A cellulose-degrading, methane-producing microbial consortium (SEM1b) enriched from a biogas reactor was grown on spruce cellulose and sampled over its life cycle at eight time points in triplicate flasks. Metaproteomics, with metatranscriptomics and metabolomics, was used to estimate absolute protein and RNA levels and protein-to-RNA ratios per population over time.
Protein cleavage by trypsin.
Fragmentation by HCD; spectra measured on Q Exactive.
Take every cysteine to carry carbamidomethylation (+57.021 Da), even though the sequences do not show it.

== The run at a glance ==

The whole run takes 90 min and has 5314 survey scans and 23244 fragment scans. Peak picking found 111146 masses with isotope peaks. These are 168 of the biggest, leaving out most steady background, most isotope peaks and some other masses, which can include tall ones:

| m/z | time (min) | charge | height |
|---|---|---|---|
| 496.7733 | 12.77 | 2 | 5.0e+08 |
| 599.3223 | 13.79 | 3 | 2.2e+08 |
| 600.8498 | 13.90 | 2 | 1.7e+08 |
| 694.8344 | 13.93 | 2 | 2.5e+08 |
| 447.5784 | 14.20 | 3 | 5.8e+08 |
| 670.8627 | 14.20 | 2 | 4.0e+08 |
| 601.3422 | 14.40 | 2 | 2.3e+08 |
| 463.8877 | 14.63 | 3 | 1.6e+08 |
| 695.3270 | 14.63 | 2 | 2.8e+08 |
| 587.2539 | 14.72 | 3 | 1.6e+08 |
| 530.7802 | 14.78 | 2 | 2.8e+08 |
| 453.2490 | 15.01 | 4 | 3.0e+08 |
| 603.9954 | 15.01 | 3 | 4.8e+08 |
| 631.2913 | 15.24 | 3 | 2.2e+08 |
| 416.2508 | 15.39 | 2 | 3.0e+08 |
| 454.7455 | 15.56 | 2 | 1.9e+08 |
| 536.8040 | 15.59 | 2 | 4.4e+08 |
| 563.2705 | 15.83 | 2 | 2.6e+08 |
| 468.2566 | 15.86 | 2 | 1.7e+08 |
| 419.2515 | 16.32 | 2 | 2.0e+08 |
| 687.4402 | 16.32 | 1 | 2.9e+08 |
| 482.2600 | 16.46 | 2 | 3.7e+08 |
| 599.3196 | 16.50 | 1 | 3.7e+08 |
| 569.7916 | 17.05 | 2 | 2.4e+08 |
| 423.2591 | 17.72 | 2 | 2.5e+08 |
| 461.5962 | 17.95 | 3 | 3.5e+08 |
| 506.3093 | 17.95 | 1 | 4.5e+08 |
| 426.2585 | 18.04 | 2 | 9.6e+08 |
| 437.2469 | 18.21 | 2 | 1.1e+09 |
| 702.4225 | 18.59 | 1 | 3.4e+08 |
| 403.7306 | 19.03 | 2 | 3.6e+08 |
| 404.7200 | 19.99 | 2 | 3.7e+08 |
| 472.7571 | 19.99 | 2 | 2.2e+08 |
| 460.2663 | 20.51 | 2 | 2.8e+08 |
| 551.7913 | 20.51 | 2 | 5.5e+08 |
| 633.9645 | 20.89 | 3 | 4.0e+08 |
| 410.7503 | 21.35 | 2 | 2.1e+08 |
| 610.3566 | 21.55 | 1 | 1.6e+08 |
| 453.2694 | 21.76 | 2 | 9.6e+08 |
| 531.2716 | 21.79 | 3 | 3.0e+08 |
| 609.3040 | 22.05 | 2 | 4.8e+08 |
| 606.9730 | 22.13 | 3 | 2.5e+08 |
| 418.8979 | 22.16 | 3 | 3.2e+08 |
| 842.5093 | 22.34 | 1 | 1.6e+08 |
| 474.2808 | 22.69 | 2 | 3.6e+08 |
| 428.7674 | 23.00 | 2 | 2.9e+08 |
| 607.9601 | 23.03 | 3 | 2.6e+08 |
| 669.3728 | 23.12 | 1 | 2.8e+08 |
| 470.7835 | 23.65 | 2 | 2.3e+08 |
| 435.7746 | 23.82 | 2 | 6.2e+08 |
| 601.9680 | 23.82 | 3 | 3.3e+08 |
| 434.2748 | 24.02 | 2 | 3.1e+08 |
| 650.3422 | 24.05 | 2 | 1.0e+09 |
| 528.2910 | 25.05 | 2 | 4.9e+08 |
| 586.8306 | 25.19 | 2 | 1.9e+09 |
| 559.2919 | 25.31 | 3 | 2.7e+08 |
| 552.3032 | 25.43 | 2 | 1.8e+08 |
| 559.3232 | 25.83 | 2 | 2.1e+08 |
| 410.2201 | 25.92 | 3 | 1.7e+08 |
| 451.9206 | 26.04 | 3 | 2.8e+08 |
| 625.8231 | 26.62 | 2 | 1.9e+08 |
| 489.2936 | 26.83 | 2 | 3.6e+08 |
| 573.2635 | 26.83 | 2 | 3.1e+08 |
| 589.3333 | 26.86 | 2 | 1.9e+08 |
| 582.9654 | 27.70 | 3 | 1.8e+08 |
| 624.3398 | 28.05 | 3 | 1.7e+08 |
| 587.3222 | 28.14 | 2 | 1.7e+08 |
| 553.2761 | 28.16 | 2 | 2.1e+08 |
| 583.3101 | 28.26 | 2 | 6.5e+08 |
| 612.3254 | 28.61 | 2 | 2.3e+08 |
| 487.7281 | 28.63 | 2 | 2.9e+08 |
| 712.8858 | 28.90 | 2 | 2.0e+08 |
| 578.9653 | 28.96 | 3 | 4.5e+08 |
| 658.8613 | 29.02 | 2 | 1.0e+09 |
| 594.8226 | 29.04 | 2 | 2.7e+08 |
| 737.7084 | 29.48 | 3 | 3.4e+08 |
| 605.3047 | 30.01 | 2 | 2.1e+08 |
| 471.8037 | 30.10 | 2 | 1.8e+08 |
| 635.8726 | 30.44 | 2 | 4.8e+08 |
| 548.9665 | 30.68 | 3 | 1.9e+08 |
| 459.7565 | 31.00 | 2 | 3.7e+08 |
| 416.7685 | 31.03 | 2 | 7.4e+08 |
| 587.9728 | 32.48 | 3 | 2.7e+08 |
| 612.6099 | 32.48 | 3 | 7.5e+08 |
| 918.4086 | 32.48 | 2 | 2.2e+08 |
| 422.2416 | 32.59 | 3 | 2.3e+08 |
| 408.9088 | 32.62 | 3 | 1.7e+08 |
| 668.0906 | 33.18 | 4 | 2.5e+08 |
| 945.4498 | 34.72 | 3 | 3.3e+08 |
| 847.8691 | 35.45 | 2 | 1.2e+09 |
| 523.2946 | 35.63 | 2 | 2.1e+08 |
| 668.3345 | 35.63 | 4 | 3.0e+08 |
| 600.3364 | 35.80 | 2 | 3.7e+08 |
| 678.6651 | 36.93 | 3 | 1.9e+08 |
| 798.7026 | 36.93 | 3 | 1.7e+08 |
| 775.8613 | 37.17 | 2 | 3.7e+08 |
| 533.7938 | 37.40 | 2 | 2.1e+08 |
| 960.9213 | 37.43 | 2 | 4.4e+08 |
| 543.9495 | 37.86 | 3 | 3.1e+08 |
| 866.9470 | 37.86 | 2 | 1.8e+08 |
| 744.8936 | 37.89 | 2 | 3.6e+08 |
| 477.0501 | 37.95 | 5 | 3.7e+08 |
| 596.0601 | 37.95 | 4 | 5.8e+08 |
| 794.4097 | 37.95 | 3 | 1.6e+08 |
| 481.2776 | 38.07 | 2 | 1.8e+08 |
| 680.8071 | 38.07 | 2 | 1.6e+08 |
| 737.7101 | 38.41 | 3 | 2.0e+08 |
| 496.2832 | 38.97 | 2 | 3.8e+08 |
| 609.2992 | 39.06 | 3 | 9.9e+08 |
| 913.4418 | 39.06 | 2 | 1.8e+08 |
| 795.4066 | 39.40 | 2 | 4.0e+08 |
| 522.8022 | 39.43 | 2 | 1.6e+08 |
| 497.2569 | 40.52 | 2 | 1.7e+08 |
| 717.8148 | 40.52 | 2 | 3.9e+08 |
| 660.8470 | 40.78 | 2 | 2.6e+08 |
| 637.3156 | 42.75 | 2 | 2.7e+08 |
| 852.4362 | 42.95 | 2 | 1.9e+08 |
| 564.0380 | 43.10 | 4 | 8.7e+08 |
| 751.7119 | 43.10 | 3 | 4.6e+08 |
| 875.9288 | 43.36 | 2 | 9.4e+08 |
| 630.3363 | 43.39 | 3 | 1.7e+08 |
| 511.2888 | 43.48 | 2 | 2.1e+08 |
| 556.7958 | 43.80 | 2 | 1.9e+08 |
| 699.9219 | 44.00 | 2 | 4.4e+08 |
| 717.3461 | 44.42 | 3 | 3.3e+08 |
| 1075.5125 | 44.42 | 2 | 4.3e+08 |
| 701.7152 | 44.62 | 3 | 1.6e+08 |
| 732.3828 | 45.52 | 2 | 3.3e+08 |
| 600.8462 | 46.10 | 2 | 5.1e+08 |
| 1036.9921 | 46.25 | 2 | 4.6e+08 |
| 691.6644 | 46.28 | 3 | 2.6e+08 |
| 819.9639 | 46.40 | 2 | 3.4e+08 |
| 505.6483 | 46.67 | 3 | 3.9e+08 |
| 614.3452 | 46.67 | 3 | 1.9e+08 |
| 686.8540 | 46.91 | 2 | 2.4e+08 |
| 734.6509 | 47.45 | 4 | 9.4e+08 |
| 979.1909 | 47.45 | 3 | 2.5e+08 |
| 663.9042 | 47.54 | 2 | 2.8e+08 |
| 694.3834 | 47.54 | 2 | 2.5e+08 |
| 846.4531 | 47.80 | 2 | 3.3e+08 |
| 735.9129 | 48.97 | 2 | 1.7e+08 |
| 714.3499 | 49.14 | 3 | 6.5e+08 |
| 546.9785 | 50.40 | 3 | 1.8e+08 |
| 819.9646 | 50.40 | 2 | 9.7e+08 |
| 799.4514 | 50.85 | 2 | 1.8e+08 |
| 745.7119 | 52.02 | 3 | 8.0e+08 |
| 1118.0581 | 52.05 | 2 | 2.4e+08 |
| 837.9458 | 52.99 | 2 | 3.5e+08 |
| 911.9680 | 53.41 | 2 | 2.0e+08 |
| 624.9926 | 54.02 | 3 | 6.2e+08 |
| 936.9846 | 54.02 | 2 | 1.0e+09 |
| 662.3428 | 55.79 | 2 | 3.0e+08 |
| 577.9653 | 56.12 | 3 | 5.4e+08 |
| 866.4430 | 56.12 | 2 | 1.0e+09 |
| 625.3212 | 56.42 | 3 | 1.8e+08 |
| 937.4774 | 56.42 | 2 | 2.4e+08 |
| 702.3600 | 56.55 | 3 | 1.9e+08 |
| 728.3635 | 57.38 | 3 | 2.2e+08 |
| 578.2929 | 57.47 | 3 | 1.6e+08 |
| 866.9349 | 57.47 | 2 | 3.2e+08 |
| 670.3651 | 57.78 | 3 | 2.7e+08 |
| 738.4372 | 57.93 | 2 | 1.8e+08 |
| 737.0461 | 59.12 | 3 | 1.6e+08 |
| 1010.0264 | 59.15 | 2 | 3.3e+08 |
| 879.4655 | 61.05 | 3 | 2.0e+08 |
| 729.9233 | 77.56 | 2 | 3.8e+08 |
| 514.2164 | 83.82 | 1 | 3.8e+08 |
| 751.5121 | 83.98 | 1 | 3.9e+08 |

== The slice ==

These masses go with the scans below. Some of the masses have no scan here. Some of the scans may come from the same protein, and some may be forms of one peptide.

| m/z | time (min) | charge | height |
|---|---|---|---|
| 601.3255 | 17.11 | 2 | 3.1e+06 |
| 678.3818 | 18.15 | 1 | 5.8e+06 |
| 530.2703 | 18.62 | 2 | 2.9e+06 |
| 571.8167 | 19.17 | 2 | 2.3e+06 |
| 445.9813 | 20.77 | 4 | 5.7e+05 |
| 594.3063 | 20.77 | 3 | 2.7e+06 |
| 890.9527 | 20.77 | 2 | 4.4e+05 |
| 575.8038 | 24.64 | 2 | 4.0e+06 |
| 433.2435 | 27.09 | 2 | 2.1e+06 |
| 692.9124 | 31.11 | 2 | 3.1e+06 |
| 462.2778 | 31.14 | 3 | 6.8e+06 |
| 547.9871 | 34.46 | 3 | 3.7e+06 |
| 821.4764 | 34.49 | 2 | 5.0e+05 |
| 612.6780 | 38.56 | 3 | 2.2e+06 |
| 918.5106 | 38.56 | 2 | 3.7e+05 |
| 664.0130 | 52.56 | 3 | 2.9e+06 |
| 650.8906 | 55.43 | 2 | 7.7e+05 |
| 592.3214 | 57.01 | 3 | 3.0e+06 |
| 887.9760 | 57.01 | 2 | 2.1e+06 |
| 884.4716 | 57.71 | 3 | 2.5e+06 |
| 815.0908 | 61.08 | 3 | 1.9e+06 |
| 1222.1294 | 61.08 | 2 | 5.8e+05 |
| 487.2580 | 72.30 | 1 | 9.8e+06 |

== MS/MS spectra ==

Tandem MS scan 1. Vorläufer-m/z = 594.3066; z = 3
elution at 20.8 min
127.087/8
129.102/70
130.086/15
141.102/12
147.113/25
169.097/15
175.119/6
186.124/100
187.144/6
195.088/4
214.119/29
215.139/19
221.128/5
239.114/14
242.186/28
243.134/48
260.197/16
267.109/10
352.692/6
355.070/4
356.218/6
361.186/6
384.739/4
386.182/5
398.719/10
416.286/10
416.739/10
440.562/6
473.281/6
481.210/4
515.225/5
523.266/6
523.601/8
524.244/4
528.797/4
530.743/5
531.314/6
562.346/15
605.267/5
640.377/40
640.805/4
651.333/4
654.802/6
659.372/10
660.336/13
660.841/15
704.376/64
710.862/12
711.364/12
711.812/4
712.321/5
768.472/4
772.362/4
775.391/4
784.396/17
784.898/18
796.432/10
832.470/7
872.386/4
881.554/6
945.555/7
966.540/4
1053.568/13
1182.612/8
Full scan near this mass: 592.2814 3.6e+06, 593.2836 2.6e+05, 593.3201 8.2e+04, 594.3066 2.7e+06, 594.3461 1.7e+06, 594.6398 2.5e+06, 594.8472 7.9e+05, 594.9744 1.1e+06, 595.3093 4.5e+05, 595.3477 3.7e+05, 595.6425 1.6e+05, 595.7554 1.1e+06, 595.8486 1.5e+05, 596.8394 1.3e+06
Matches: {"NVFTHESGIHQDGVLK": "99%"}
Source protein: 2-isopropylmalate synthase (leuA, A3DF94, Acetivibrio thermocellus)
Peak annotations:
127.087/8 <unassigned>
129.102/70 <y(1)-H2O>
130.086/15 <y(1)-NH3>
141.102/12 <unassigned>
147.113/25 <y(1)>
169.097/15 <unassigned>
175.119/6 <unassigned>
186.124/100 <a(2)>
187.144/6 <unassigned>
195.088/4 <unassigned>
214.119/29 <b(2)>
215.139/19 <unassigned>
221.128/5 <unassigned>
239.114/14 <unassigned>
242.186/28 <y(2)-H2O>
243.134/48 <unassigned>
260.197/16 <y(2)>
267.109/10 <unassigned>
352.692/6 <unassigned>
355.070/4 <unassigned>
356.218/6 <unassigned>
361.186/6 <b(3)>
384.739/4 <unassigned>
386.182/5 <FTH internal>
398.719/10 <y(7)^2+>
416.286/10 <y(4)>
416.739/10 <unassigned>
440.562/6 <unassigned>
473.281/6 <unassigned>
481.210/4 <unassigned>
515.225/5 <FTHE internal>
523.266/6 <y(14)^3+>
523.601/8 <y(14)^3+ isotope>
524.244/4 <unassigned>
528.797/4 <unassigned>
530.743/5 <unassigned>
531.314/6 <y(5)>
562.346/15 <unassigned>
605.267/5 <unassigned>
640.377/40 <unassigned>
640.805/4 <unassigned>
651.333/4 <y(12)-H2O^2+>
654.802/6 <unassigned>
659.372/10 <y(6)>
660.336/13 <y(12)^2+>
660.841/15 <y(12)^2+ isotope>
704.376/64 <unassigned>
710.862/12 <y(13)^2+>
711.364/12 <y(13)^2+ isotope>
711.812/4 <unassigned>
712.321/5 <unassigned>
768.472/4 <unassigned>
772.362/4 <unassigned>
775.391/4 <y(14)-H2O^2+>
784.396/17 <y(14)^2+>
784.898/18 <y(14)^2+ isotope>
796.432/10 <y(7)>
832.470/7 <unassigned>
872.386/4 <b(8)>
881.554/6 <unassigned>
945.555/7 <unassigned>
966.540/4 <y(9)>
1053.568/13 <y(10)>
1182.612/8 <y(11)>

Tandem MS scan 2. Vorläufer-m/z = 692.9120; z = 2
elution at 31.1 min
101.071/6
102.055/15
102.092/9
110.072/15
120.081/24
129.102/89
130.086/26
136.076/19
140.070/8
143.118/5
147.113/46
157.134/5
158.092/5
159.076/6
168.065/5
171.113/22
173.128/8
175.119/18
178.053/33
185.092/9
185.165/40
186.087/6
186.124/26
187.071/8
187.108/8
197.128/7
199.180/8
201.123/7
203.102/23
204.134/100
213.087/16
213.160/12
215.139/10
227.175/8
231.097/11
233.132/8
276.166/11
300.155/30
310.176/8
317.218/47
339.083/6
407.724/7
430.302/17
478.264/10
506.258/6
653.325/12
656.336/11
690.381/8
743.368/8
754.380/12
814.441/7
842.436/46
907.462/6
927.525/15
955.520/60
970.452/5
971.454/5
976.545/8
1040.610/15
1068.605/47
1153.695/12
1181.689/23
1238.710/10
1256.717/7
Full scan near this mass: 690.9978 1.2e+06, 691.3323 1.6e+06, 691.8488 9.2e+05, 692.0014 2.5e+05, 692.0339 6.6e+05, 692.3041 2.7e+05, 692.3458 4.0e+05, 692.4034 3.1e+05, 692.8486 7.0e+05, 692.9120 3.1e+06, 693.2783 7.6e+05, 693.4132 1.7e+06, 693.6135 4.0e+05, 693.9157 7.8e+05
Matches: {"LVGRDDSVILLGK": "99%"}
Source protein: 2-isopropylmalate synthase (leuA, A3DF94, Acetivibrio thermocellus)
Peak annotations:
101.071/6 <unassigned>
102.055/15 <unassigned>
102.092/9 <unassigned>
110.072/15 <unassigned>
120.081/24 <unassigned>
129.102/89 <y(1)-H2O>
130.086/26 <y(1)-NH3>
136.076/19 <unassigned>
140.070/8 <unassigned>
143.118/5 <LG-CO internal>
147.113/46 <y(1)>
157.134/5 <unassigned>
158.092/5 <unassigned>
159.076/6 <unassigned>
168.065/5 <unassigned>
171.113/22 <LG internal>
173.128/8 <unassigned>
175.119/18 <unassigned>
178.053/33 <unassigned>
185.092/9 <unassigned>
185.165/40 <a(2)>
186.087/6 <unassigned>
186.124/26 <y(2)-H2O>
187.071/8 <unassigned>
187.108/8 <y(2)-NH3>
197.128/7 <unassigned>
199.180/8 <IL-CO internal>
201.123/7 <unassigned>
203.102/23 <unassigned>
204.134/100 <y(2)>
213.087/16 <unassigned>
213.160/12 <b(2)>
215.139/10 <unassigned>
227.175/8 <IL internal>
231.097/11 <unassigned>
233.132/8 <unassigned>
276.166/11 <unassigned>
300.155/30 <unassigned>
310.176/8 <unassigned>
317.218/47 <y(3)>
339.083/6 <unassigned>
407.724/7 <unassigned>
430.302/17 <y(4)>
478.264/10 <b(9)^2+>
506.258/6 <unassigned>
653.325/12 <unassigned>
656.336/11 <b(6)>
690.381/8 <unassigned>
743.368/8 <b(7)>
754.380/12 <unassigned>
814.441/7 <a(8)>
842.436/46 <b(8)>
907.462/6 <unassigned>
927.525/15 <a(9)>
955.520/60 <b(9)>
970.452/5 <unassigned>
971.454/5 <unassigned>
976.545/8 <unassigned>
1040.610/15 <a(10)>
1068.605/47 <b(10)>
1153.695/12 <a(11)>
1181.689/23 <b(11)>
1238.710/10 <b(12)>
1256.717/7 <unassigned>

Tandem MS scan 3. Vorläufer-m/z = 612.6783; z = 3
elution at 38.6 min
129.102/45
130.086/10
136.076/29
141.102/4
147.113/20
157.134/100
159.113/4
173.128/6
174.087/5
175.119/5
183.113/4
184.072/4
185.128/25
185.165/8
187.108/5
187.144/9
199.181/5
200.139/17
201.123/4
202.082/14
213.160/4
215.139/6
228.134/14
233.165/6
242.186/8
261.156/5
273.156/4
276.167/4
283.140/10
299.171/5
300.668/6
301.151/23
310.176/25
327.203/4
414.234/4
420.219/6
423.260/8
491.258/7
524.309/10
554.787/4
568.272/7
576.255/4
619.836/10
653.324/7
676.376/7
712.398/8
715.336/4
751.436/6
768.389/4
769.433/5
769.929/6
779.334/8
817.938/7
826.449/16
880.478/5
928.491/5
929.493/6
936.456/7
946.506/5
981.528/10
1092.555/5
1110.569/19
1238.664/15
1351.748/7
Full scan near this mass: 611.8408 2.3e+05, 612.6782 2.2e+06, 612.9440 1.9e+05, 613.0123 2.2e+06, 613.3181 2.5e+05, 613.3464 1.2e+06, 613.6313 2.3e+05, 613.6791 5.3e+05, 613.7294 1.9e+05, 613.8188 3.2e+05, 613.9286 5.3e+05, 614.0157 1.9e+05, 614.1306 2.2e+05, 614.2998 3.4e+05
Matches: {"AINSVIKETENLTLYK": "99%"}
Source protein: 2-isopropylmalate synthase (leuA, A3DF94, Acetivibrio thermocellus)
Peak annotations:
129.102/45 <y(1)-H2O>
130.086/10 <y(1)-NH3>
136.076/29 <immonium Y>
141.102/4 <unassigned>
147.113/20 <y(1)>
157.134/100 <a(2)>
159.113/4 <SV-CO internal>
173.128/6 <unassigned>
174.087/5 <NS-CO internal>
175.119/5 <unassigned>
183.113/4 <unassigned>
184.072/4 <NS-H2O internal>
185.128/25 <b(2)>
185.165/8 <VI-CO internal>
187.108/5 <SV internal>
187.144/9 <LT-CO internal>
199.181/5 <unassigned>
200.139/17 <IN-CO internal>
201.123/4 <unassigned>
202.082/14 <NS internal>
213.160/4 <VI internal>
215.139/6 <LT internal>
228.134/14 <IN internal>
233.165/6 <unassigned>
242.186/8 <IK internal>
261.156/5 <unassigned>
273.156/4 <unassigned>
276.167/4 <unassigned>
283.140/10 <NSV-H2O internal>
299.171/5 <b(3)>
300.668/6 <unassigned>
301.151/23 <NSV internal>
310.176/25 <y(2)>
327.203/4 <unassigned>
414.234/4 <INSV internal>
420.219/6 <unassigned>
423.260/8 <y(3)>
491.258/7 <unassigned>
524.309/10 <y(4)>
554.787/4 <unassigned>
568.272/7 <unassigned>
576.255/4 <unassigned>
619.836/10 <y(10)^2+>
653.324/7 <unassigned>
676.376/7 <y(11)^2+>
712.398/8 <unassigned>
715.336/4 <unassigned>
751.436/6 <y(6)>
768.389/4 <unassigned>
769.433/5 <y(13)^2+>
769.929/6 <y(13)^2+ isotope>
779.334/8 <unassigned>
817.938/7 <y(14)-NH3^2+>
826.449/16 <y(14)^2+>
880.478/5 <y(7)>
928.491/5 <unassigned>
929.493/6 <unassigned>
936.456/7 <unassigned>
946.506/5 <unassigned>
981.528/10 <y(8)>
1092.555/5 <y(9)-H2O>
1110.569/19 <y(9)>
1238.664/15 <y(10)>
1351.748/7 <y(11)>

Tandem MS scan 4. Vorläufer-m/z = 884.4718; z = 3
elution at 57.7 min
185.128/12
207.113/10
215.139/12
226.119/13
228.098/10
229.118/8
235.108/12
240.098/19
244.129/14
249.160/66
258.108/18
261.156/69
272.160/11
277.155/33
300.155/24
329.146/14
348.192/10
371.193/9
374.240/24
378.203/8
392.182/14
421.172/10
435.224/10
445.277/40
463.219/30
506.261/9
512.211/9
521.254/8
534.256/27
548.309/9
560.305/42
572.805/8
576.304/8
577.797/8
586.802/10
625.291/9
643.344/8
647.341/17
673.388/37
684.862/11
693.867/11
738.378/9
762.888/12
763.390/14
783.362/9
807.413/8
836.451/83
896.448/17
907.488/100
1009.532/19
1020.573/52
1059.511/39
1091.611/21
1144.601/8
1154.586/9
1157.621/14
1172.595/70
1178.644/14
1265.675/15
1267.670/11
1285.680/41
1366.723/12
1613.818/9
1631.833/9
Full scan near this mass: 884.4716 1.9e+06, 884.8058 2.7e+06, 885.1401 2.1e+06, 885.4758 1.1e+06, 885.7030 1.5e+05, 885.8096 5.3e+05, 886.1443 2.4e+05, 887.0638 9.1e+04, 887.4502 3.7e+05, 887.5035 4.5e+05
Matches: {"LYTGIGTHTDIITSSAIAYIDAINK": "99%"}
Source protein: 2-isopropylmalate synthase (leuA, A3DF94, Acetivibrio thermocellus)
Peak annotations:
185.128/12 <AI internal>
207.113/10 <AY-CO internal>
215.139/12 <IT internal>
226.119/13 <unassigned>
228.098/10 <unassigned>
229.118/8 <DI internal>
235.108/12 <AY internal>
240.098/19 <unassigned>
244.129/14 <y(2)-NH3>
249.160/66 <a(2)>
258.108/18 <unassigned>
261.156/69 <y(2)>
272.160/11 <TGI internal>
277.155/33 <b(2)>
300.155/24 <IDA internal>
329.146/14 <unassigned>
348.192/10 <IAY internal>
371.193/9 <unassigned>
374.240/24 <y(3)>
378.203/8 <b(3)>
392.182/14 <YID internal>
421.172/10 <unassigned>
435.224/10 <b(4)>
445.277/40 <y(4)>
463.219/30 <AYID internal>
506.261/9 <unassigned>
512.211/9 <unassigned>
521.254/8 <b(10)-H2O^2+>
534.256/27 <unassigned>
548.309/9 <b(5)>
560.305/42 <y(5)>
572.805/8 <unassigned>
576.304/8 <unassigned>
577.797/8 <b(11)-H2O^2+>
586.802/10 <b(11)^2+>
625.291/9 <unassigned>
643.344/8 <b(12)^2+>
647.341/17 <unassigned>
673.388/37 <y(6)>
684.862/11 <b(13)-H2O^2+>
693.867/11 <b(13)^2+>
738.378/9 <unassigned>
762.888/12 <unassigned>
763.390/14 <unassigned>
783.362/9 <unassigned>
807.413/8 <b(16)-H2O^2+>
836.451/83 <y(7)>
896.448/17 <unassigned>
907.488/100 <y(8)>
1009.532/19 <unassigned>
1020.573/52 <y(9)>
1059.511/39 <b(10)>
1091.611/21 <y(10)>
1144.601/8 <a(11)>
1154.586/9 <b(11)-H2O>
1157.621/14 <unassigned>
1172.595/70 <b(11)>
1178.644/14 <y(11)>
1265.675/15 <y(12)>
1267.670/11 <b(12)-H2O>
1285.680/41 <b(12)>
1366.723/12 <y(13)>
1613.818/9 <b(16)-H2O>
1631.833/9 <b(16)>

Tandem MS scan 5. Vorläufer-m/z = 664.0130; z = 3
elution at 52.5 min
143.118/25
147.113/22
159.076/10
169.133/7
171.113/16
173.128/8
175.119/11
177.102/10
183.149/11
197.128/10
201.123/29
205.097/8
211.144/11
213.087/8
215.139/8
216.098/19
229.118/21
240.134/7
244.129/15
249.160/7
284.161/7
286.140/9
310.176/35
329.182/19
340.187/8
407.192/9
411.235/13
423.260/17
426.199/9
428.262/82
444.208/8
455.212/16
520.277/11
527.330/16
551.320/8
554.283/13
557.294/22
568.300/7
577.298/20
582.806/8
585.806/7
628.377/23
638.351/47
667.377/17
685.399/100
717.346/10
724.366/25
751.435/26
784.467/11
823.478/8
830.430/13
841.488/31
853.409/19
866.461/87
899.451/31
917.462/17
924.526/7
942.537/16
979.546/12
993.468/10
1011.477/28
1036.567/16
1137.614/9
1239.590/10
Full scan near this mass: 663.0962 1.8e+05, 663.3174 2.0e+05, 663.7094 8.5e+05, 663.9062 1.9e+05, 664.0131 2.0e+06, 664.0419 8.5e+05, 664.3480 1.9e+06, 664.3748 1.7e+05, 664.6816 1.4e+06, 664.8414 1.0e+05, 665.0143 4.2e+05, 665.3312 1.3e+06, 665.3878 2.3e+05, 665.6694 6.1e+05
Matches: {"KDYLGFETGIDLSQLYK": "99%"}
Source protein: 2-isopropylmalate synthase (leuA, A3DF94, Acetivibrio thermocellus)
Peak annotations:
143.118/25 <unassigned>
147.113/22 <y(1)>
159.076/10 <unassigned>
169.133/7 <unassigned>
171.113/16 <unassigned>
173.128/8 <unassigned>
175.119/11 <unassigned>
177.102/10 <unassigned>
183.149/11 <unassigned>
197.128/10 <unassigned>
201.123/29 <unassigned>
205.097/8 <unassigned>
211.144/11 <unassigned>
213.087/8 <unassigned>
215.139/8 <unassigned>
216.098/19 <unassigned>
229.118/21 <unassigned>
240.134/7 <unassigned>
244.129/15 <b(2)>
249.160/7 <unassigned>
284.161/7 <unassigned>
286.140/9 <GID internal>
310.176/35 <y(2)>
329.182/19 <LSQ internal>
340.187/8 <unassigned>
407.192/9 <b(3)>
411.235/13 <unassigned>
423.260/17 <y(3)>
426.199/9 <unassigned>
428.262/82 <unassigned>
444.208/8 <DLSQ internal>
455.212/16 <unassigned>
520.277/11 <b(4)>
527.330/16 <unassigned>
551.320/8 <y(4)>
554.283/13 <unassigned>
557.294/22 <unassigned>
568.300/7 <unassigned>
577.298/20 <b(5)>
582.806/8 <unassigned>
585.806/7 <unassigned>
628.377/23 <unassigned>
638.351/47 <y(5)>
667.377/17 <unassigned>
685.399/100 <unassigned>
717.346/10 <unassigned>
724.366/25 <b(6)>
751.435/26 <y(6)>
784.467/11 <unassigned>
823.478/8 <unassigned>
830.430/13 <unassigned>
841.488/31 <unassigned>
853.409/19 <b(7)>
866.461/87 <y(7)>
899.451/31 <unassigned>
917.462/17 <unassigned>
924.526/7 <unassigned>
942.537/16 <unassigned>
979.546/12 <y(8)>
993.468/10 <b(9)-H2O>
1011.477/28 <b(9)>
1036.567/16 <y(9)>
1137.614/9 <y(10)>
1239.590/10 <b(11)>

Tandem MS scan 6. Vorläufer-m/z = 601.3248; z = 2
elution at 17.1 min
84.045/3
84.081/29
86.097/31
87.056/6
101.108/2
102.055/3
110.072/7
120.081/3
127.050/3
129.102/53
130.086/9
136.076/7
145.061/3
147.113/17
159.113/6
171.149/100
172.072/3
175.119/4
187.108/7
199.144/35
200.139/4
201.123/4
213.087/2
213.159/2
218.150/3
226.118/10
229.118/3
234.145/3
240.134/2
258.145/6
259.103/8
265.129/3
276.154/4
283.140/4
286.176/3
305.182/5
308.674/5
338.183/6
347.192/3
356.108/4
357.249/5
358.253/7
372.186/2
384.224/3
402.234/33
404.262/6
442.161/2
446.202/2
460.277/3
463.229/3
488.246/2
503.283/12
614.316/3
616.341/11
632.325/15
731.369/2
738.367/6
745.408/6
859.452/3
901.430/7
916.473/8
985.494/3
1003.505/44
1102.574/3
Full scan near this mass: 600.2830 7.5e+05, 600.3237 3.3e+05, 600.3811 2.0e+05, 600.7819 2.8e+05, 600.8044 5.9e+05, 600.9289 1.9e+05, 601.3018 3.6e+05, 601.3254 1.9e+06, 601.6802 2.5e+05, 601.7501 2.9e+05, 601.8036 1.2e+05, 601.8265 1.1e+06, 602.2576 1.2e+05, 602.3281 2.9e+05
Matches: {"VVSGNIETPSAK": "99%"}
Source protein: 2-isopropylmalate synthase (leuA, A3DF94, Acetivibrio thermocellus)
Peak annotations:
84.045/3 <immonium E-H2O>
84.081/29 <immonium K-NH3>
86.097/31 <immonium L/I>
87.056/6 <immonium N>
101.108/2 <immonium K>
102.055/3 <immonium E>
110.072/7 <unassigned>
120.081/3 <unassigned>
127.050/3 <SG-H2O internal>
129.102/53 <y(1)-H2O>
130.086/9 <y(1)-NH3>
136.076/7 <unassigned>
145.061/3 <SG internal>
147.113/17 <y(1)>
159.113/6 <VS-CO internal>
171.149/100 <a(2)>
172.072/3 <GN internal>
175.119/4 <unassigned>
187.108/7 <VS internal>
199.144/35 <b(2)>
200.139/4 <y(2)-H2O>
201.123/4 <y(2)-NH3>
213.087/2 <unassigned>
213.159/2 <unassigned>
218.150/3 <y(2)>
226.118/10 <unassigned>
229.118/3 <unassigned>
234.145/3 <unassigned>
240.134/2 <unassigned>
258.145/6 <unassigned>
259.103/8 <SGN internal>
265.129/3 <unassigned>
276.154/4 <unassigned>
283.140/4 <unassigned>
286.176/3 <b(3)>
305.182/5 <y(3)>
308.674/5 <unassigned>
338.183/6 <unassigned>
347.192/3 <unassigned>
356.108/4 <unassigned>
357.249/5 <unassigned>
358.253/7 <unassigned>
372.186/2 <SGNI internal>
384.224/3 <y(4)-H2O>
402.234/33 <y(4)>
404.262/6 <unassigned>
442.161/2 <unassigned>
446.202/2 <unassigned>
460.277/3 <unassigned>
463.229/3 <unassigned>
488.246/2 <unassigned>
503.283/12 <y(5)>
614.316/3 <y(6)-H2O>
616.341/11 <unassigned>
632.325/15 <y(6)>
731.369/2 <unassigned>
738.367/6 <unassigned>
745.408/6 <y(7)>
859.452/3 <y(8)>
901.430/7 <unassigned>
916.473/8 <y(9)>
985.494/3 <y(10)-H2O>
1003.505/44 <y(10)>
1102.574/3 <y(11)>

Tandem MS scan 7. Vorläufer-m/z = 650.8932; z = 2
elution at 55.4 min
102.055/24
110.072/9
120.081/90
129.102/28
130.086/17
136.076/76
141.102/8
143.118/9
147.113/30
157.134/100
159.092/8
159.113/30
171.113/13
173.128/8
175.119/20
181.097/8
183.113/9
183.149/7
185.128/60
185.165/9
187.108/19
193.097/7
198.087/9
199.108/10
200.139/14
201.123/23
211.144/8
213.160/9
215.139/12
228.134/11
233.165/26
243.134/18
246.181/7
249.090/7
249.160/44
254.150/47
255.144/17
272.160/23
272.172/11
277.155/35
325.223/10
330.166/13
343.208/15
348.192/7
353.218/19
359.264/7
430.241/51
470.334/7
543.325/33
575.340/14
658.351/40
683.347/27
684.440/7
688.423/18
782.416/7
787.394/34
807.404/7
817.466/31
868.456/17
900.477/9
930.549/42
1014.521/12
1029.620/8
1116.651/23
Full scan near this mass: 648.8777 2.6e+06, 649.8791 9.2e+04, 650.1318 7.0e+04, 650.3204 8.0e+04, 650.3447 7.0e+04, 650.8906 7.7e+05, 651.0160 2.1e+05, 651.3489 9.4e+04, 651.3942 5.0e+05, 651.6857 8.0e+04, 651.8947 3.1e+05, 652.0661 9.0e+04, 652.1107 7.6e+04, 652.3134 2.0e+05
Matches: {"ALSVLELSELVK": "98%"}
Source protein: Large ribosomal subunit protein bL12 (rplL, A3DIZ3, Acetivibrio thermocellus)
Peak annotations:
102.055/24 <immonium E>
110.072/9 <unassigned>
120.081/90 <unassigned>
129.102/28 <y(1)-H2O>
130.086/17 <y(1)-NH3>
136.076/76 <unassigned>
141.102/8 <unassigned>
143.118/9 <unassigned>
147.113/30 <y(1)>
157.134/100 <a(2)>
159.092/8 <unassigned>
159.113/30 <unassigned>
171.113/13 <unassigned>
173.128/8 <unassigned>
175.119/20 <unassigned>
181.097/8 <unassigned>
183.113/9 <unassigned>
183.149/7 <unassigned>
185.128/60 <b(2)>
185.165/9 <unassigned>
187.108/19 <unassigned>
193.097/7 <unassigned>
198.087/9 <unassigned>
199.108/10 <unassigned>
200.139/14 <unassigned>
201.123/23 <unassigned>
211.144/8 <unassigned>
213.160/9 <unassigned>
215.139/12 <unassigned>
228.134/11 <unassigned>
233.165/26 <unassigned>
243.134/18 <unassigned>
246.181/7 <y(2)>
249.090/7 <unassigned>
249.160/44 <unassigned>
254.150/47 <b(3)-H2O>
255.144/17 <unassigned>
272.160/23 <b(3)>
272.172/11 <unassigned>
277.155/35 <unassigned>
325.223/10 <unassigned>
330.166/13 <ELS internal>
343.208/15 <unassigned>
348.192/7 <unassigned>
353.218/19 <b(4)-H2O>
359.264/7 <y(3)>
430.241/51 <unassigned>
470.334/7 <unassigned>
543.325/33 <unassigned>
575.340/14 <y(5)>
658.351/40 <unassigned>
683.347/27 <unassigned>
684.440/7 <unassigned>
688.423/18 <y(6)>
782.416/7 <unassigned>
787.394/34 <unassigned>
807.404/7 <unassigned>
817.466/31 <y(7)>
868.456/17 <unassigned>
900.477/9 <unassigned>
930.549/42 <y(8)>
1014.521/12 <unassigned>
1029.620/8 <y(9)>
1116.651/23 <y(10)>

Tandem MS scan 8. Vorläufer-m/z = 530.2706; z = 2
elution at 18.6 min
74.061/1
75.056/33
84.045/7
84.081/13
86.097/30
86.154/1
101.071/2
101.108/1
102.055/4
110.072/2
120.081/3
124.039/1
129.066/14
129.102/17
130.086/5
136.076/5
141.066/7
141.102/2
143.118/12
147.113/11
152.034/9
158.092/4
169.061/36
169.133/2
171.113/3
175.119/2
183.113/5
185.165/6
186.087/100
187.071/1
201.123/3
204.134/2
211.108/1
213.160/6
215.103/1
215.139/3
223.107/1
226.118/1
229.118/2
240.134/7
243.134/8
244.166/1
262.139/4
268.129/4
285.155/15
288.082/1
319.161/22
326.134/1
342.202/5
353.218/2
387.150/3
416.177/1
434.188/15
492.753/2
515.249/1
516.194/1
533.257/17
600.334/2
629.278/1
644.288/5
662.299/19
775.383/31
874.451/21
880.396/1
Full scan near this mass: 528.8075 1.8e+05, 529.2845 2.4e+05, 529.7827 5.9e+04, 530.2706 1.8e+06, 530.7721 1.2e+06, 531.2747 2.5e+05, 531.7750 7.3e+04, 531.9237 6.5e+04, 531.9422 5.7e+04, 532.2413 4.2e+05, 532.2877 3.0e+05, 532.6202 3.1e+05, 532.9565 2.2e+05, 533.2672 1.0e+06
Matches: not identified

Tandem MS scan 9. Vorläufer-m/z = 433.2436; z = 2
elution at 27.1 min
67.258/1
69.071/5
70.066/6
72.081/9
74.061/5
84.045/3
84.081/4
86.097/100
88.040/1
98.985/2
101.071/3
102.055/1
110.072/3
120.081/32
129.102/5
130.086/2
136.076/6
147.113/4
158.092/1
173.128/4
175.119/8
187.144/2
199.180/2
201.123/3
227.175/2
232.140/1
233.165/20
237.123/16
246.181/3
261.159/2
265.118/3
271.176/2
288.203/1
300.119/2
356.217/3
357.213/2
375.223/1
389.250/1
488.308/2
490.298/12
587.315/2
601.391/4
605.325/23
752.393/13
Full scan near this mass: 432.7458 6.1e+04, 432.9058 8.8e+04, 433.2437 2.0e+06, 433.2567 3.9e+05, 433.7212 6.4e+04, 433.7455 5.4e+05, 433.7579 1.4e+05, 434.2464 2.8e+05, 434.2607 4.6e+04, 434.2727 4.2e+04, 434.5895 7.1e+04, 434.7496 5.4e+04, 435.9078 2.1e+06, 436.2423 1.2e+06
Matches: {"IFDTTLR": "95%"}
Source protein: 2-isopropylmalate synthase (leuA, A3DF94, Acetivibrio thermocellus)
Peak annotations:
67.258/1 <unassigned>
69.071/5 <unassigned>
70.066/6 <unassigned>
72.081/9 <unassigned>
74.061/5 <immonium T>
84.045/3 <unassigned>
84.081/4 <unassigned>
86.097/100 <immonium L/I>
88.040/1 <immonium D>
98.985/2 <unassigned>
101.071/3 <unassigned>
102.055/1 <unassigned>
110.072/3 <unassigned>
120.081/32 <immonium F>
129.102/5 <unassigned>
130.086/2 <unassigned>
136.076/6 <unassigned>
147.113/4 <unassigned>
158.092/1 <y(1)-NH3>
173.128/4 <unassigned>
175.119/8 <y(1)>
187.144/2 <unassigned>
199.180/2 <unassigned>
201.123/3 <unassigned>
227.175/2 <unassigned>
232.140/1 <unassigned>
233.165/20 <a(2)>
237.123/16 <unassigned>
246.181/3 <unassigned>
261.159/2 <b(2)>
265.118/3 <unassigned>
271.176/2 <y(2)-NH3>
288.203/1 <y(2)>
300.119/2 <unassigned>
356.217/3 <unassigned>
357.213/2 <unassigned>
375.223/1 <unassigned>
389.250/1 <y(3)>
488.308/2 <unassigned>
490.298/12 <y(4)>
587.315/2 <y(5)-H2O>
601.391/4 <unassigned>
605.325/23 <y(5)>
752.393/13 <y(6)>

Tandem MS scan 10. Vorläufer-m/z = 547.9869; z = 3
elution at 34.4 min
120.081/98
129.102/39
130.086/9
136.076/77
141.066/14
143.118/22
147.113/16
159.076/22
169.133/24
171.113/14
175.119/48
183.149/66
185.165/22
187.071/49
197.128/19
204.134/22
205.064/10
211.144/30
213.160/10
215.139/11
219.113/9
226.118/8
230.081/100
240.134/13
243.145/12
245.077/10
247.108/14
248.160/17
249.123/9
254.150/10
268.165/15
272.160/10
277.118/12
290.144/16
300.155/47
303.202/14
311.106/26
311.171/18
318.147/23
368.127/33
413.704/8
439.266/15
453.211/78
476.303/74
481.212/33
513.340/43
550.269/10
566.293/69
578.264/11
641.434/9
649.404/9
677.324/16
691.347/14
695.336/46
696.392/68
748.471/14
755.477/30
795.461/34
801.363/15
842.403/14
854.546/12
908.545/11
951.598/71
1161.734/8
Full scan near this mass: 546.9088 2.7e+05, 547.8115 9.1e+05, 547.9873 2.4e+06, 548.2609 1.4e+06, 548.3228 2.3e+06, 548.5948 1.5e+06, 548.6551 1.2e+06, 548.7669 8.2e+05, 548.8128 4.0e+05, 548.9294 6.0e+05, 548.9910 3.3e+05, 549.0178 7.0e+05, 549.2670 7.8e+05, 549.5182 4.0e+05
Matches: {"YM(ox)GIPIPVNKPIVGK": "99%"}
Source protein: 2-isopropylmalate synthase (leuA, A3DF94, Acetivibrio thermocellus)
Peak annotations:
120.081/98 <unassigned>
129.102/39 <y(1)-H2O>
130.086/9 <y(1)-NH3>
136.076/77 <immonium Y>
141.066/14 <unassigned>
143.118/22 <unassigned>
147.113/16 <y(1)>
159.076/22 <unassigned>
169.133/24 <unassigned>
171.113/14 <unassigned>
175.119/48 <unassigned>
183.149/66 <unassigned>
185.165/22 <unassigned>
187.071/49 <unassigned>
197.128/19 <unassigned>
204.134/22 <y(2)>
205.064/10 <unassigned>
211.144/30 <unassigned>
213.160/10 <unassigned>
215.139/11 <unassigned>
219.113/9 <unassigned>
226.118/8 <unassigned>
230.081/100 <unassigned>
240.134/13 <unassigned>
243.145/12 <unassigned>
245.077/10 <unassigned>
247.108/14 <b(2)-CH4SO>
248.160/17 <unassigned>
249.123/9 <unassigned>
254.150/10 <unassigned>
268.165/15 <GIP internal>
272.160/10 <unassigned>
277.118/12 <unassigned>
290.144/16 <unassigned>
300.155/47 <unassigned>
303.202/14 <y(3)>
311.106/26 <b(2)>
311.171/18 <PVN internal>
318.147/23 <M(ox)GI internal>
368.127/33 <b(3)>
413.704/8 <unassigned>
439.266/15 <PVNK internal>
453.211/78 <unassigned>
476.303/74 <y(9)^2+>
481.212/33 <b(4)>
513.340/43 <y(5)>
550.269/10 <a(5)>
566.293/69 <unassigned>
578.264/11 <b(5)>
641.434/9 <y(6)>
649.404/9 <PIPVNK internal>
677.324/16 <unassigned>
691.347/14 <b(6)>
695.336/46 <unassigned>
696.392/68 <unassigned>
748.471/14 <unassigned>
755.477/30 <y(7)>
795.461/34 <unassigned>
801.363/15 <unassigned>
842.403/14 <unassigned>
854.546/12 <y(8)>
908.545/11 <unassigned>
951.598/71 <y(9)>
1161.734/8 <y(11)>

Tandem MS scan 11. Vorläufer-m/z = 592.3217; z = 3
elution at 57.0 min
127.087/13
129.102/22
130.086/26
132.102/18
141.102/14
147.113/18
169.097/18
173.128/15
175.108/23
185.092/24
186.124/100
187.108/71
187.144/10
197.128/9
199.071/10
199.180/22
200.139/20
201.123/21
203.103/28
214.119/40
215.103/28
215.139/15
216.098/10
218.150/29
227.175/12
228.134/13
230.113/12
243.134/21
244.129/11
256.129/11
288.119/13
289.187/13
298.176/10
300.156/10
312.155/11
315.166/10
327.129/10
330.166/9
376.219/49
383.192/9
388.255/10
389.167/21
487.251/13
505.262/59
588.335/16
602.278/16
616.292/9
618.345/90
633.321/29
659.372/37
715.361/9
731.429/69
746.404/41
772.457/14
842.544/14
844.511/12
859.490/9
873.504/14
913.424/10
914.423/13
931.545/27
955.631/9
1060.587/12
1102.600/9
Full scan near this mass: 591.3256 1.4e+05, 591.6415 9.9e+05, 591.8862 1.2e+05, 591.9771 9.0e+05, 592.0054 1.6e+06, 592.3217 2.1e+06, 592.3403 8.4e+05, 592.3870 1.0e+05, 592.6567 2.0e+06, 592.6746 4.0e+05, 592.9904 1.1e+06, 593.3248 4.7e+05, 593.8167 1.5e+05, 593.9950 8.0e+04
Matches: {"NVTTADLESLIIESAAK": "99%"}
Source protein: 2-isopropylmalate synthase (leuA, A3DF94, Acetivibrio thermocellus)
Peak annotations:
127.087/13 <unassigned>
129.102/22 <y(1)-H2O>
130.086/26 <y(1)-NH3>
132.102/18 <unassigned>
141.102/14 <unassigned>
147.113/18 <y(1)>
169.097/18 <unassigned>
173.128/15 <unassigned>
175.108/23 <TT-CO internal>
185.092/24 <TT-H2O internal>
186.124/100 <a(2)>
187.108/71 <unassigned>
187.144/10 <unassigned>
197.128/9 <unassigned>
199.071/10 <unassigned>
199.180/22 <LI-CO internal>
200.139/20 <y(2)-H2O>
201.123/21 <y(2)-NH3>
203.103/28 <TT internal>
214.119/40 <b(2)>
215.103/28 <unassigned>
215.139/15 <LE-CO internal>
216.098/10 <unassigned>
218.150/29 <y(2)>
227.175/12 <LI internal>
228.134/13 <unassigned>
230.113/12 <SAA internal>
243.134/21 <LE internal>
244.129/11 <y(5)-H2O^2+>
256.129/11 <unassigned>
288.119/13 <TAD internal>
289.187/13 <y(3)>
298.176/10 <unassigned>
300.156/10 <ADL internal>
312.155/11 <LES-H2O internal>
315.166/10 <b(3)>
327.129/10 <unassigned>
330.166/9 <LES internal>
376.219/49 <y(4)>
383.192/9 <unassigned>
388.255/10 <unassigned>
389.167/21 <TTAD internal>
487.251/13 <b(5)>
505.262/59 <y(5)>
588.335/16 <unassigned>
602.278/16 <b(6)>
616.292/9 <unassigned>
618.345/90 <y(6)>
633.321/29 <unassigned>
659.372/37 <unassigned>
715.361/9 <b(7)>
731.429/69 <y(7)>
746.404/41 <unassigned>
772.457/14 <unassigned>
842.544/14 <unassigned>
844.511/12 <y(8)>
859.490/9 <unassigned>
873.504/14 <unassigned>
913.424/10 <b(9)-H2O>
914.423/13 <unassigned>
931.545/27 <y(9)>
955.631/9 <unassigned>
1060.587/12 <y(10)>
1102.600/9 <unassigned>

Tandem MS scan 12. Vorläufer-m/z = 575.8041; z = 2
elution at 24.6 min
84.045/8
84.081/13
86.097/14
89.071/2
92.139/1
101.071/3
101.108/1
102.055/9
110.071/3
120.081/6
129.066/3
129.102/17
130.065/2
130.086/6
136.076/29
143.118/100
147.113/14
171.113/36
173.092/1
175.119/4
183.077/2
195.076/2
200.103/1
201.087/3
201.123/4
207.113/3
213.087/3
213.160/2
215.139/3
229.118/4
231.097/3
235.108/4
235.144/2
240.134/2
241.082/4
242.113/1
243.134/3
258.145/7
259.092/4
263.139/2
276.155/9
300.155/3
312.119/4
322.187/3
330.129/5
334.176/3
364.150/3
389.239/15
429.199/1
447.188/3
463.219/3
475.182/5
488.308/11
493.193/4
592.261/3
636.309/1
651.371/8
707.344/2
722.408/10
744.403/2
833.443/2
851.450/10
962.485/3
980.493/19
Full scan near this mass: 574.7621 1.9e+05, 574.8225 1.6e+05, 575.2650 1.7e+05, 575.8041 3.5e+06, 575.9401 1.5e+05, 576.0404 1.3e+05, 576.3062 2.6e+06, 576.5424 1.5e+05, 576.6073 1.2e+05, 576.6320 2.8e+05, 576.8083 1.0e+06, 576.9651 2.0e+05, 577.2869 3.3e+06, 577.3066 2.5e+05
Matches: {"AVEEAYVLEK": "99%"}
Source protein: 2-isopropylmalate synthase (leuA, A3DF94, Acetivibrio thermocellus)
Peak annotations:
84.045/8 <immonium E-H2O>
84.081/13 <immonium K-NH3>
86.097/14 <immonium L/I>
89.071/2 <unassigned>
92.139/1 <unassigned>
101.071/3 <unassigned>
101.108/1 <immonium K>
102.055/9 <immonium E>
110.071/3 <unassigned>
120.081/6 <unassigned>
129.066/3 <unassigned>
129.102/17 <y(1)-H2O>
130.065/2 <unassigned>
130.086/6 <y(1)-NH3>
136.076/29 <immonium Y>
143.118/100 <a(2)>
147.113/14 <y(1)>
171.113/36 <b(2)>
173.092/1 <EA-CO internal>
175.119/4 <unassigned>
183.077/2 <EA-H2O internal>
195.076/2 <unassigned>
200.103/1 <unassigned>
201.087/3 <EA internal>
201.123/4 <VE-CO internal>
207.113/3 <AY-CO internal>
213.087/3 <unassigned>
213.160/2 <VL internal>
215.139/3 <LE-CO internal>
229.118/4 <VE internal>
231.097/3 <EE-CO internal>
235.108/4 <AY internal>
235.144/2 <YV-CO internal>
240.134/2 <unassigned>
241.082/4 <EE-H2O internal>
242.113/1 <unassigned>
243.134/3 <LE internal>
258.145/7 <y(2)-H2O>
259.092/4 <EE internal>
263.139/2 <YV internal>
276.155/9 <y(2)>
300.155/3 <b(3)>
312.119/4 <EEA-H2O internal>
322.187/3 <unassigned>
330.129/5 <EEA internal>
334.176/3 <AYV internal>
364.150/3 <EAY internal>
389.239/15 <y(3)>
429.199/1 <b(4)>
447.188/3 <unassigned>
463.219/3 <EAYV internal>
475.182/5 <unassigned>
488.308/11 <y(4)>
493.193/4 <EEAY internal>
592.261/3 <unassigned>
636.309/1 <unassigned>
651.371/8 <y(5)>
707.344/2 <unassigned>
722.408/10 <y(6)>
744.403/2 <unassigned>
833.443/2 <y(7)-H2O>
851.450/10 <y(7)>
962.485/3 <y(8)-H2O>
980.493/19 <y(8)>

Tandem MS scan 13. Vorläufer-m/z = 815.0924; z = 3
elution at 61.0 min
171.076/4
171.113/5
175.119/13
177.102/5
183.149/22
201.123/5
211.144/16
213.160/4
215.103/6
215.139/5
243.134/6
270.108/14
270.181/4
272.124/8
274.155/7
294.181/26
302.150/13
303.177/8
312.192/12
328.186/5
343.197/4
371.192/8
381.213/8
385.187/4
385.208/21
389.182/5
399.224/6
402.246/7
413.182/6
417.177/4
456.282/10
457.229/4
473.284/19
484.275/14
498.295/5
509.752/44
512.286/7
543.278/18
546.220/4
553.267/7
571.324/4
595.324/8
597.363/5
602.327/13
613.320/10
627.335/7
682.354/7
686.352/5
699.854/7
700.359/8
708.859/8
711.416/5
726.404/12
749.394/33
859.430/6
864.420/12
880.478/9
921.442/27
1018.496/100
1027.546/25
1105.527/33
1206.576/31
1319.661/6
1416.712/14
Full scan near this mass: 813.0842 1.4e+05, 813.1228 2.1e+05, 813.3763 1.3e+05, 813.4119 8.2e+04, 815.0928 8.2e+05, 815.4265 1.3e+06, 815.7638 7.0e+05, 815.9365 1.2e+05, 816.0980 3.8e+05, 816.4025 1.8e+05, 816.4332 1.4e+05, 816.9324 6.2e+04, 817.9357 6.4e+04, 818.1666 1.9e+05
Matches: {"LGVDVIEPGFPLTSPGDFEAVQR": "99%"}
Source protein: 2-isopropylmalate synthase (leuA, A3DF94, Acetivibrio thermocellus)
Peak annotations:
171.076/4 <unassigned>
171.113/5 <b(2)>
175.119/13 <y(1)>
177.102/5 <unassigned>
183.149/22 <PL-CO internal>
201.123/5 <unassigned>
211.144/16 <PL internal>
213.160/4 <VI internal>
215.103/6 <VD internal>
215.139/5 <LT internal>
243.134/6 <IE internal>
270.108/14 <PGD internal>
270.181/4 <b(3)>
272.124/8 <GVD internal>
274.155/7 <unassigned>
294.181/26 <PLT-H2O internal>
302.150/13 <PGF internal>
303.177/8 <y(2)>
312.192/12 <PLT internal>
328.186/5 <DVI internal>
343.197/4 <unassigned>
371.192/8 <GVDV internal>
381.213/8 <unassigned>
385.187/4 <unassigned>
385.208/21 <b(4)>
389.182/5 <unassigned>
399.224/6 <PLTS internal>
402.246/7 <y(3)>
413.182/6 <unassigned>
417.177/4 <PGDF internal>
456.282/10 <a(5)>
457.229/4 <DVIE internal>
473.284/19 <y(4)>
484.275/14 <b(5)>
498.295/5 <unassigned>
509.752/44 <y(9)^2+>
512.286/7 <PGFPL internal>
543.278/18 <unassigned>
546.220/4 <PGDFE internal>
553.267/7 <y(10)^2+>
571.324/4 <unassigned>
595.324/8 <unassigned>
597.363/5 <b(6)>
602.327/13 <y(5)>
613.320/10 <unassigned>
627.335/7 <unassigned>
682.354/7 <unassigned>
686.352/5 <unassigned>
699.854/7 <y(13)-H2O^2+>
700.359/8 <y(13)-H2O^2+ isotope>
708.859/8 <y(13)^2+>
711.416/5 <unassigned>
726.404/12 <b(7)>
749.394/33 <y(6)>
859.430/6 <y(16)^2+>
864.420/12 <y(7)>
880.478/9 <b(9)>
921.442/27 <y(8)>
1018.496/100 <y(9)>
1027.546/25 <b(10)>
1105.527/33 <y(10)>
1206.576/31 <y(11)>
1319.661/6 <y(12)>
1416.712/14 <y(13)>

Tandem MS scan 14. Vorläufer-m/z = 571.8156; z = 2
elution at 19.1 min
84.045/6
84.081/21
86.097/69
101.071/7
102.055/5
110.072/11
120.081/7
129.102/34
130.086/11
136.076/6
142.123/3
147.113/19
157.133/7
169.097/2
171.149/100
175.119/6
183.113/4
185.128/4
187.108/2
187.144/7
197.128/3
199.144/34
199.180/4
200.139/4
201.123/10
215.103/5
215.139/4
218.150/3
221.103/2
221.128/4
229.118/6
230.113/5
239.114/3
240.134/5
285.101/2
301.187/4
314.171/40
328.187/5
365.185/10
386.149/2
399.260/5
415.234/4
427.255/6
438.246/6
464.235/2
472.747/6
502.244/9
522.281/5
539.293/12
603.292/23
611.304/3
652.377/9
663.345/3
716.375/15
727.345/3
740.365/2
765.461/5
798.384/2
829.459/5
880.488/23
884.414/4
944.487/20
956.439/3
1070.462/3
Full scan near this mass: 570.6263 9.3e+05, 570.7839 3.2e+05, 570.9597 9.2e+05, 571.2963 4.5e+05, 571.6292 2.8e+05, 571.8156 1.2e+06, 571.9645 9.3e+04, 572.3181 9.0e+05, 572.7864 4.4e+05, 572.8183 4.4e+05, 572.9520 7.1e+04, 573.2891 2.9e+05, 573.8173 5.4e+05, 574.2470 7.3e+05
Matches: {"VVDLITHM(ox)AK": "99%"}
Source protein: Glyceraldehyde-3-phosphate dehydrogenase (gapA, L7VQV2, Thermoclostridium stercorarium)
Peak annotations:
84.045/6 <unassigned>
84.081/21 <immonium K-NH3>
86.097/69 <immonium L/I>
101.071/7 <unassigned>
102.055/5 <unassigned>
110.072/11 <immonium H>
120.081/7 <unassigned>
129.102/34 <y(1)-H2O>
130.086/11 <y(1)-NH3>
136.076/6 <unassigned>
142.123/3 <unassigned>
147.113/19 <y(1)>
157.133/7 <unassigned>
169.097/2 <unassigned>
171.149/100 <a(2)>
175.119/6 <unassigned>
183.113/4 <unassigned>
185.128/4 <unassigned>
187.108/2 <VD-CO internal>
187.144/7 <IT-CO internal>
197.128/3 <IT-H2O internal>
199.144/34 <b(2)>
199.180/4 <unassigned>
200.139/4 <y(2)-H2O>
201.123/10 <y(2)-NH3>
215.103/5 <VD internal>
215.139/4 <IT internal>
218.150/3 <y(2)>
221.103/2 <TH-H2O internal>
221.128/4 <unassigned>
229.118/6 <DL internal>
230.113/5 <unassigned>
239.114/3 <TH internal>
240.134/5 <unassigned>
285.101/2 <HM(ox) internal>
301.187/4 <y(3)-CH4SO>
314.171/40 <b(3)>
328.187/5 <VDL internal>
365.185/10 <y(3)>
386.149/2 <THM(ox) internal>
399.260/5 <a(4)>
415.234/4 <y(7)^2+>
427.255/6 <b(4)>
438.246/6 <y(4)-CH4SO>
464.235/2 <y(8)-NH3^2+>
472.747/6 <y(8)^2+>
502.244/9 <y(4)>
522.281/5 <y(9)^2+>
539.293/12 <y(5)-CH4SO>
603.292/23 <y(5)>
611.304/3 <unassigned>
652.377/9 <y(6)-CH4SO>
663.345/3 <unassigned>
716.375/15 <y(6)>
727.345/3 <unassigned>
740.365/2 <unassigned>
765.461/5 <y(7)-CH4SO>
798.384/2 <unassigned>
829.459/5 <y(7)>
880.488/23 <y(8)-CH4SO>
884.414/4 <unassigned>
944.487/20 <y(8)>
956.439/3 <unassigned>
1070.462/3 <unassigned>

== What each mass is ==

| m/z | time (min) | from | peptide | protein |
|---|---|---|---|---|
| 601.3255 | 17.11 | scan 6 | VVSGNIETPSAK | leuA |
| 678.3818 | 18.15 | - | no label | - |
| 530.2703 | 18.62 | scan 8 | no label | - |
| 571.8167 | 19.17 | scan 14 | VVDLITHM(ox)AK | gapA |
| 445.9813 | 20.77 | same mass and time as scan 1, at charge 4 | NVFTHESGIHQDGVLK | leuA |
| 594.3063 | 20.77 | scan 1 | NVFTHESGIHQDGVLK | leuA |
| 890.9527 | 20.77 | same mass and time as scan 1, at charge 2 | NVFTHESGIHQDGVLK | leuA |
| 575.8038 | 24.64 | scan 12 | AVEEAYVLEK | leuA |
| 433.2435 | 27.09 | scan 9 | IFDTTLR | leuA |
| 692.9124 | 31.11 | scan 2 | LVGRDDSVILLGK | leuA |
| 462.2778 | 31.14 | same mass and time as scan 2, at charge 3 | LVGRDDSVILLGK | leuA |
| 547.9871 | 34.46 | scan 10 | YM(ox)GIPIPVNKPIVGK | leuA |
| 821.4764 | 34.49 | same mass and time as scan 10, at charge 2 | YM(ox)GIPIPVNKPIVGK | leuA |
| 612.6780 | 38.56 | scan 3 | AINSVIKETENLTLYK | leuA |
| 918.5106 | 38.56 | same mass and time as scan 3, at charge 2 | AINSVIKETENLTLYK | leuA |
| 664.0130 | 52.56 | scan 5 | KDYLGFETGIDLSQLYK | leuA |
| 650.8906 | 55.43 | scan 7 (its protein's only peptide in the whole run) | ALSVLELSELVK | rplL (rests on one peptide) |
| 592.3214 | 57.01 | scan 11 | NVTTADLESLIIESAAK | leuA |
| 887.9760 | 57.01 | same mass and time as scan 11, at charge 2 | NVTTADLESLIIESAAK | leuA |
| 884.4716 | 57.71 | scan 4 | LYTGIGTHTDIITSSAIAYIDAINK | leuA |
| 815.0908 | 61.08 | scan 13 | LGVDVIEPGFPLTSPGDFEAVQR | leuA |
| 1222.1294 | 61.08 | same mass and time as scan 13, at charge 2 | LGVDVIEPGFPLTSPGDFEAVQR | leuA |
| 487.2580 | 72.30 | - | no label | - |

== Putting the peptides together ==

- Scans 1, 2, 3, 4, 5, 6, 9, 10, 11, 12 and 13: 11 peptides of 2-isopropylmalate synthase (leuA, A3DF94, Acetivibrio thermocellus). These scans cover residues 6-12, 37-59, 251-267, 275-305, 317-329, 368-394, 397-408, 435-450 and 476-500 of its 511 residues.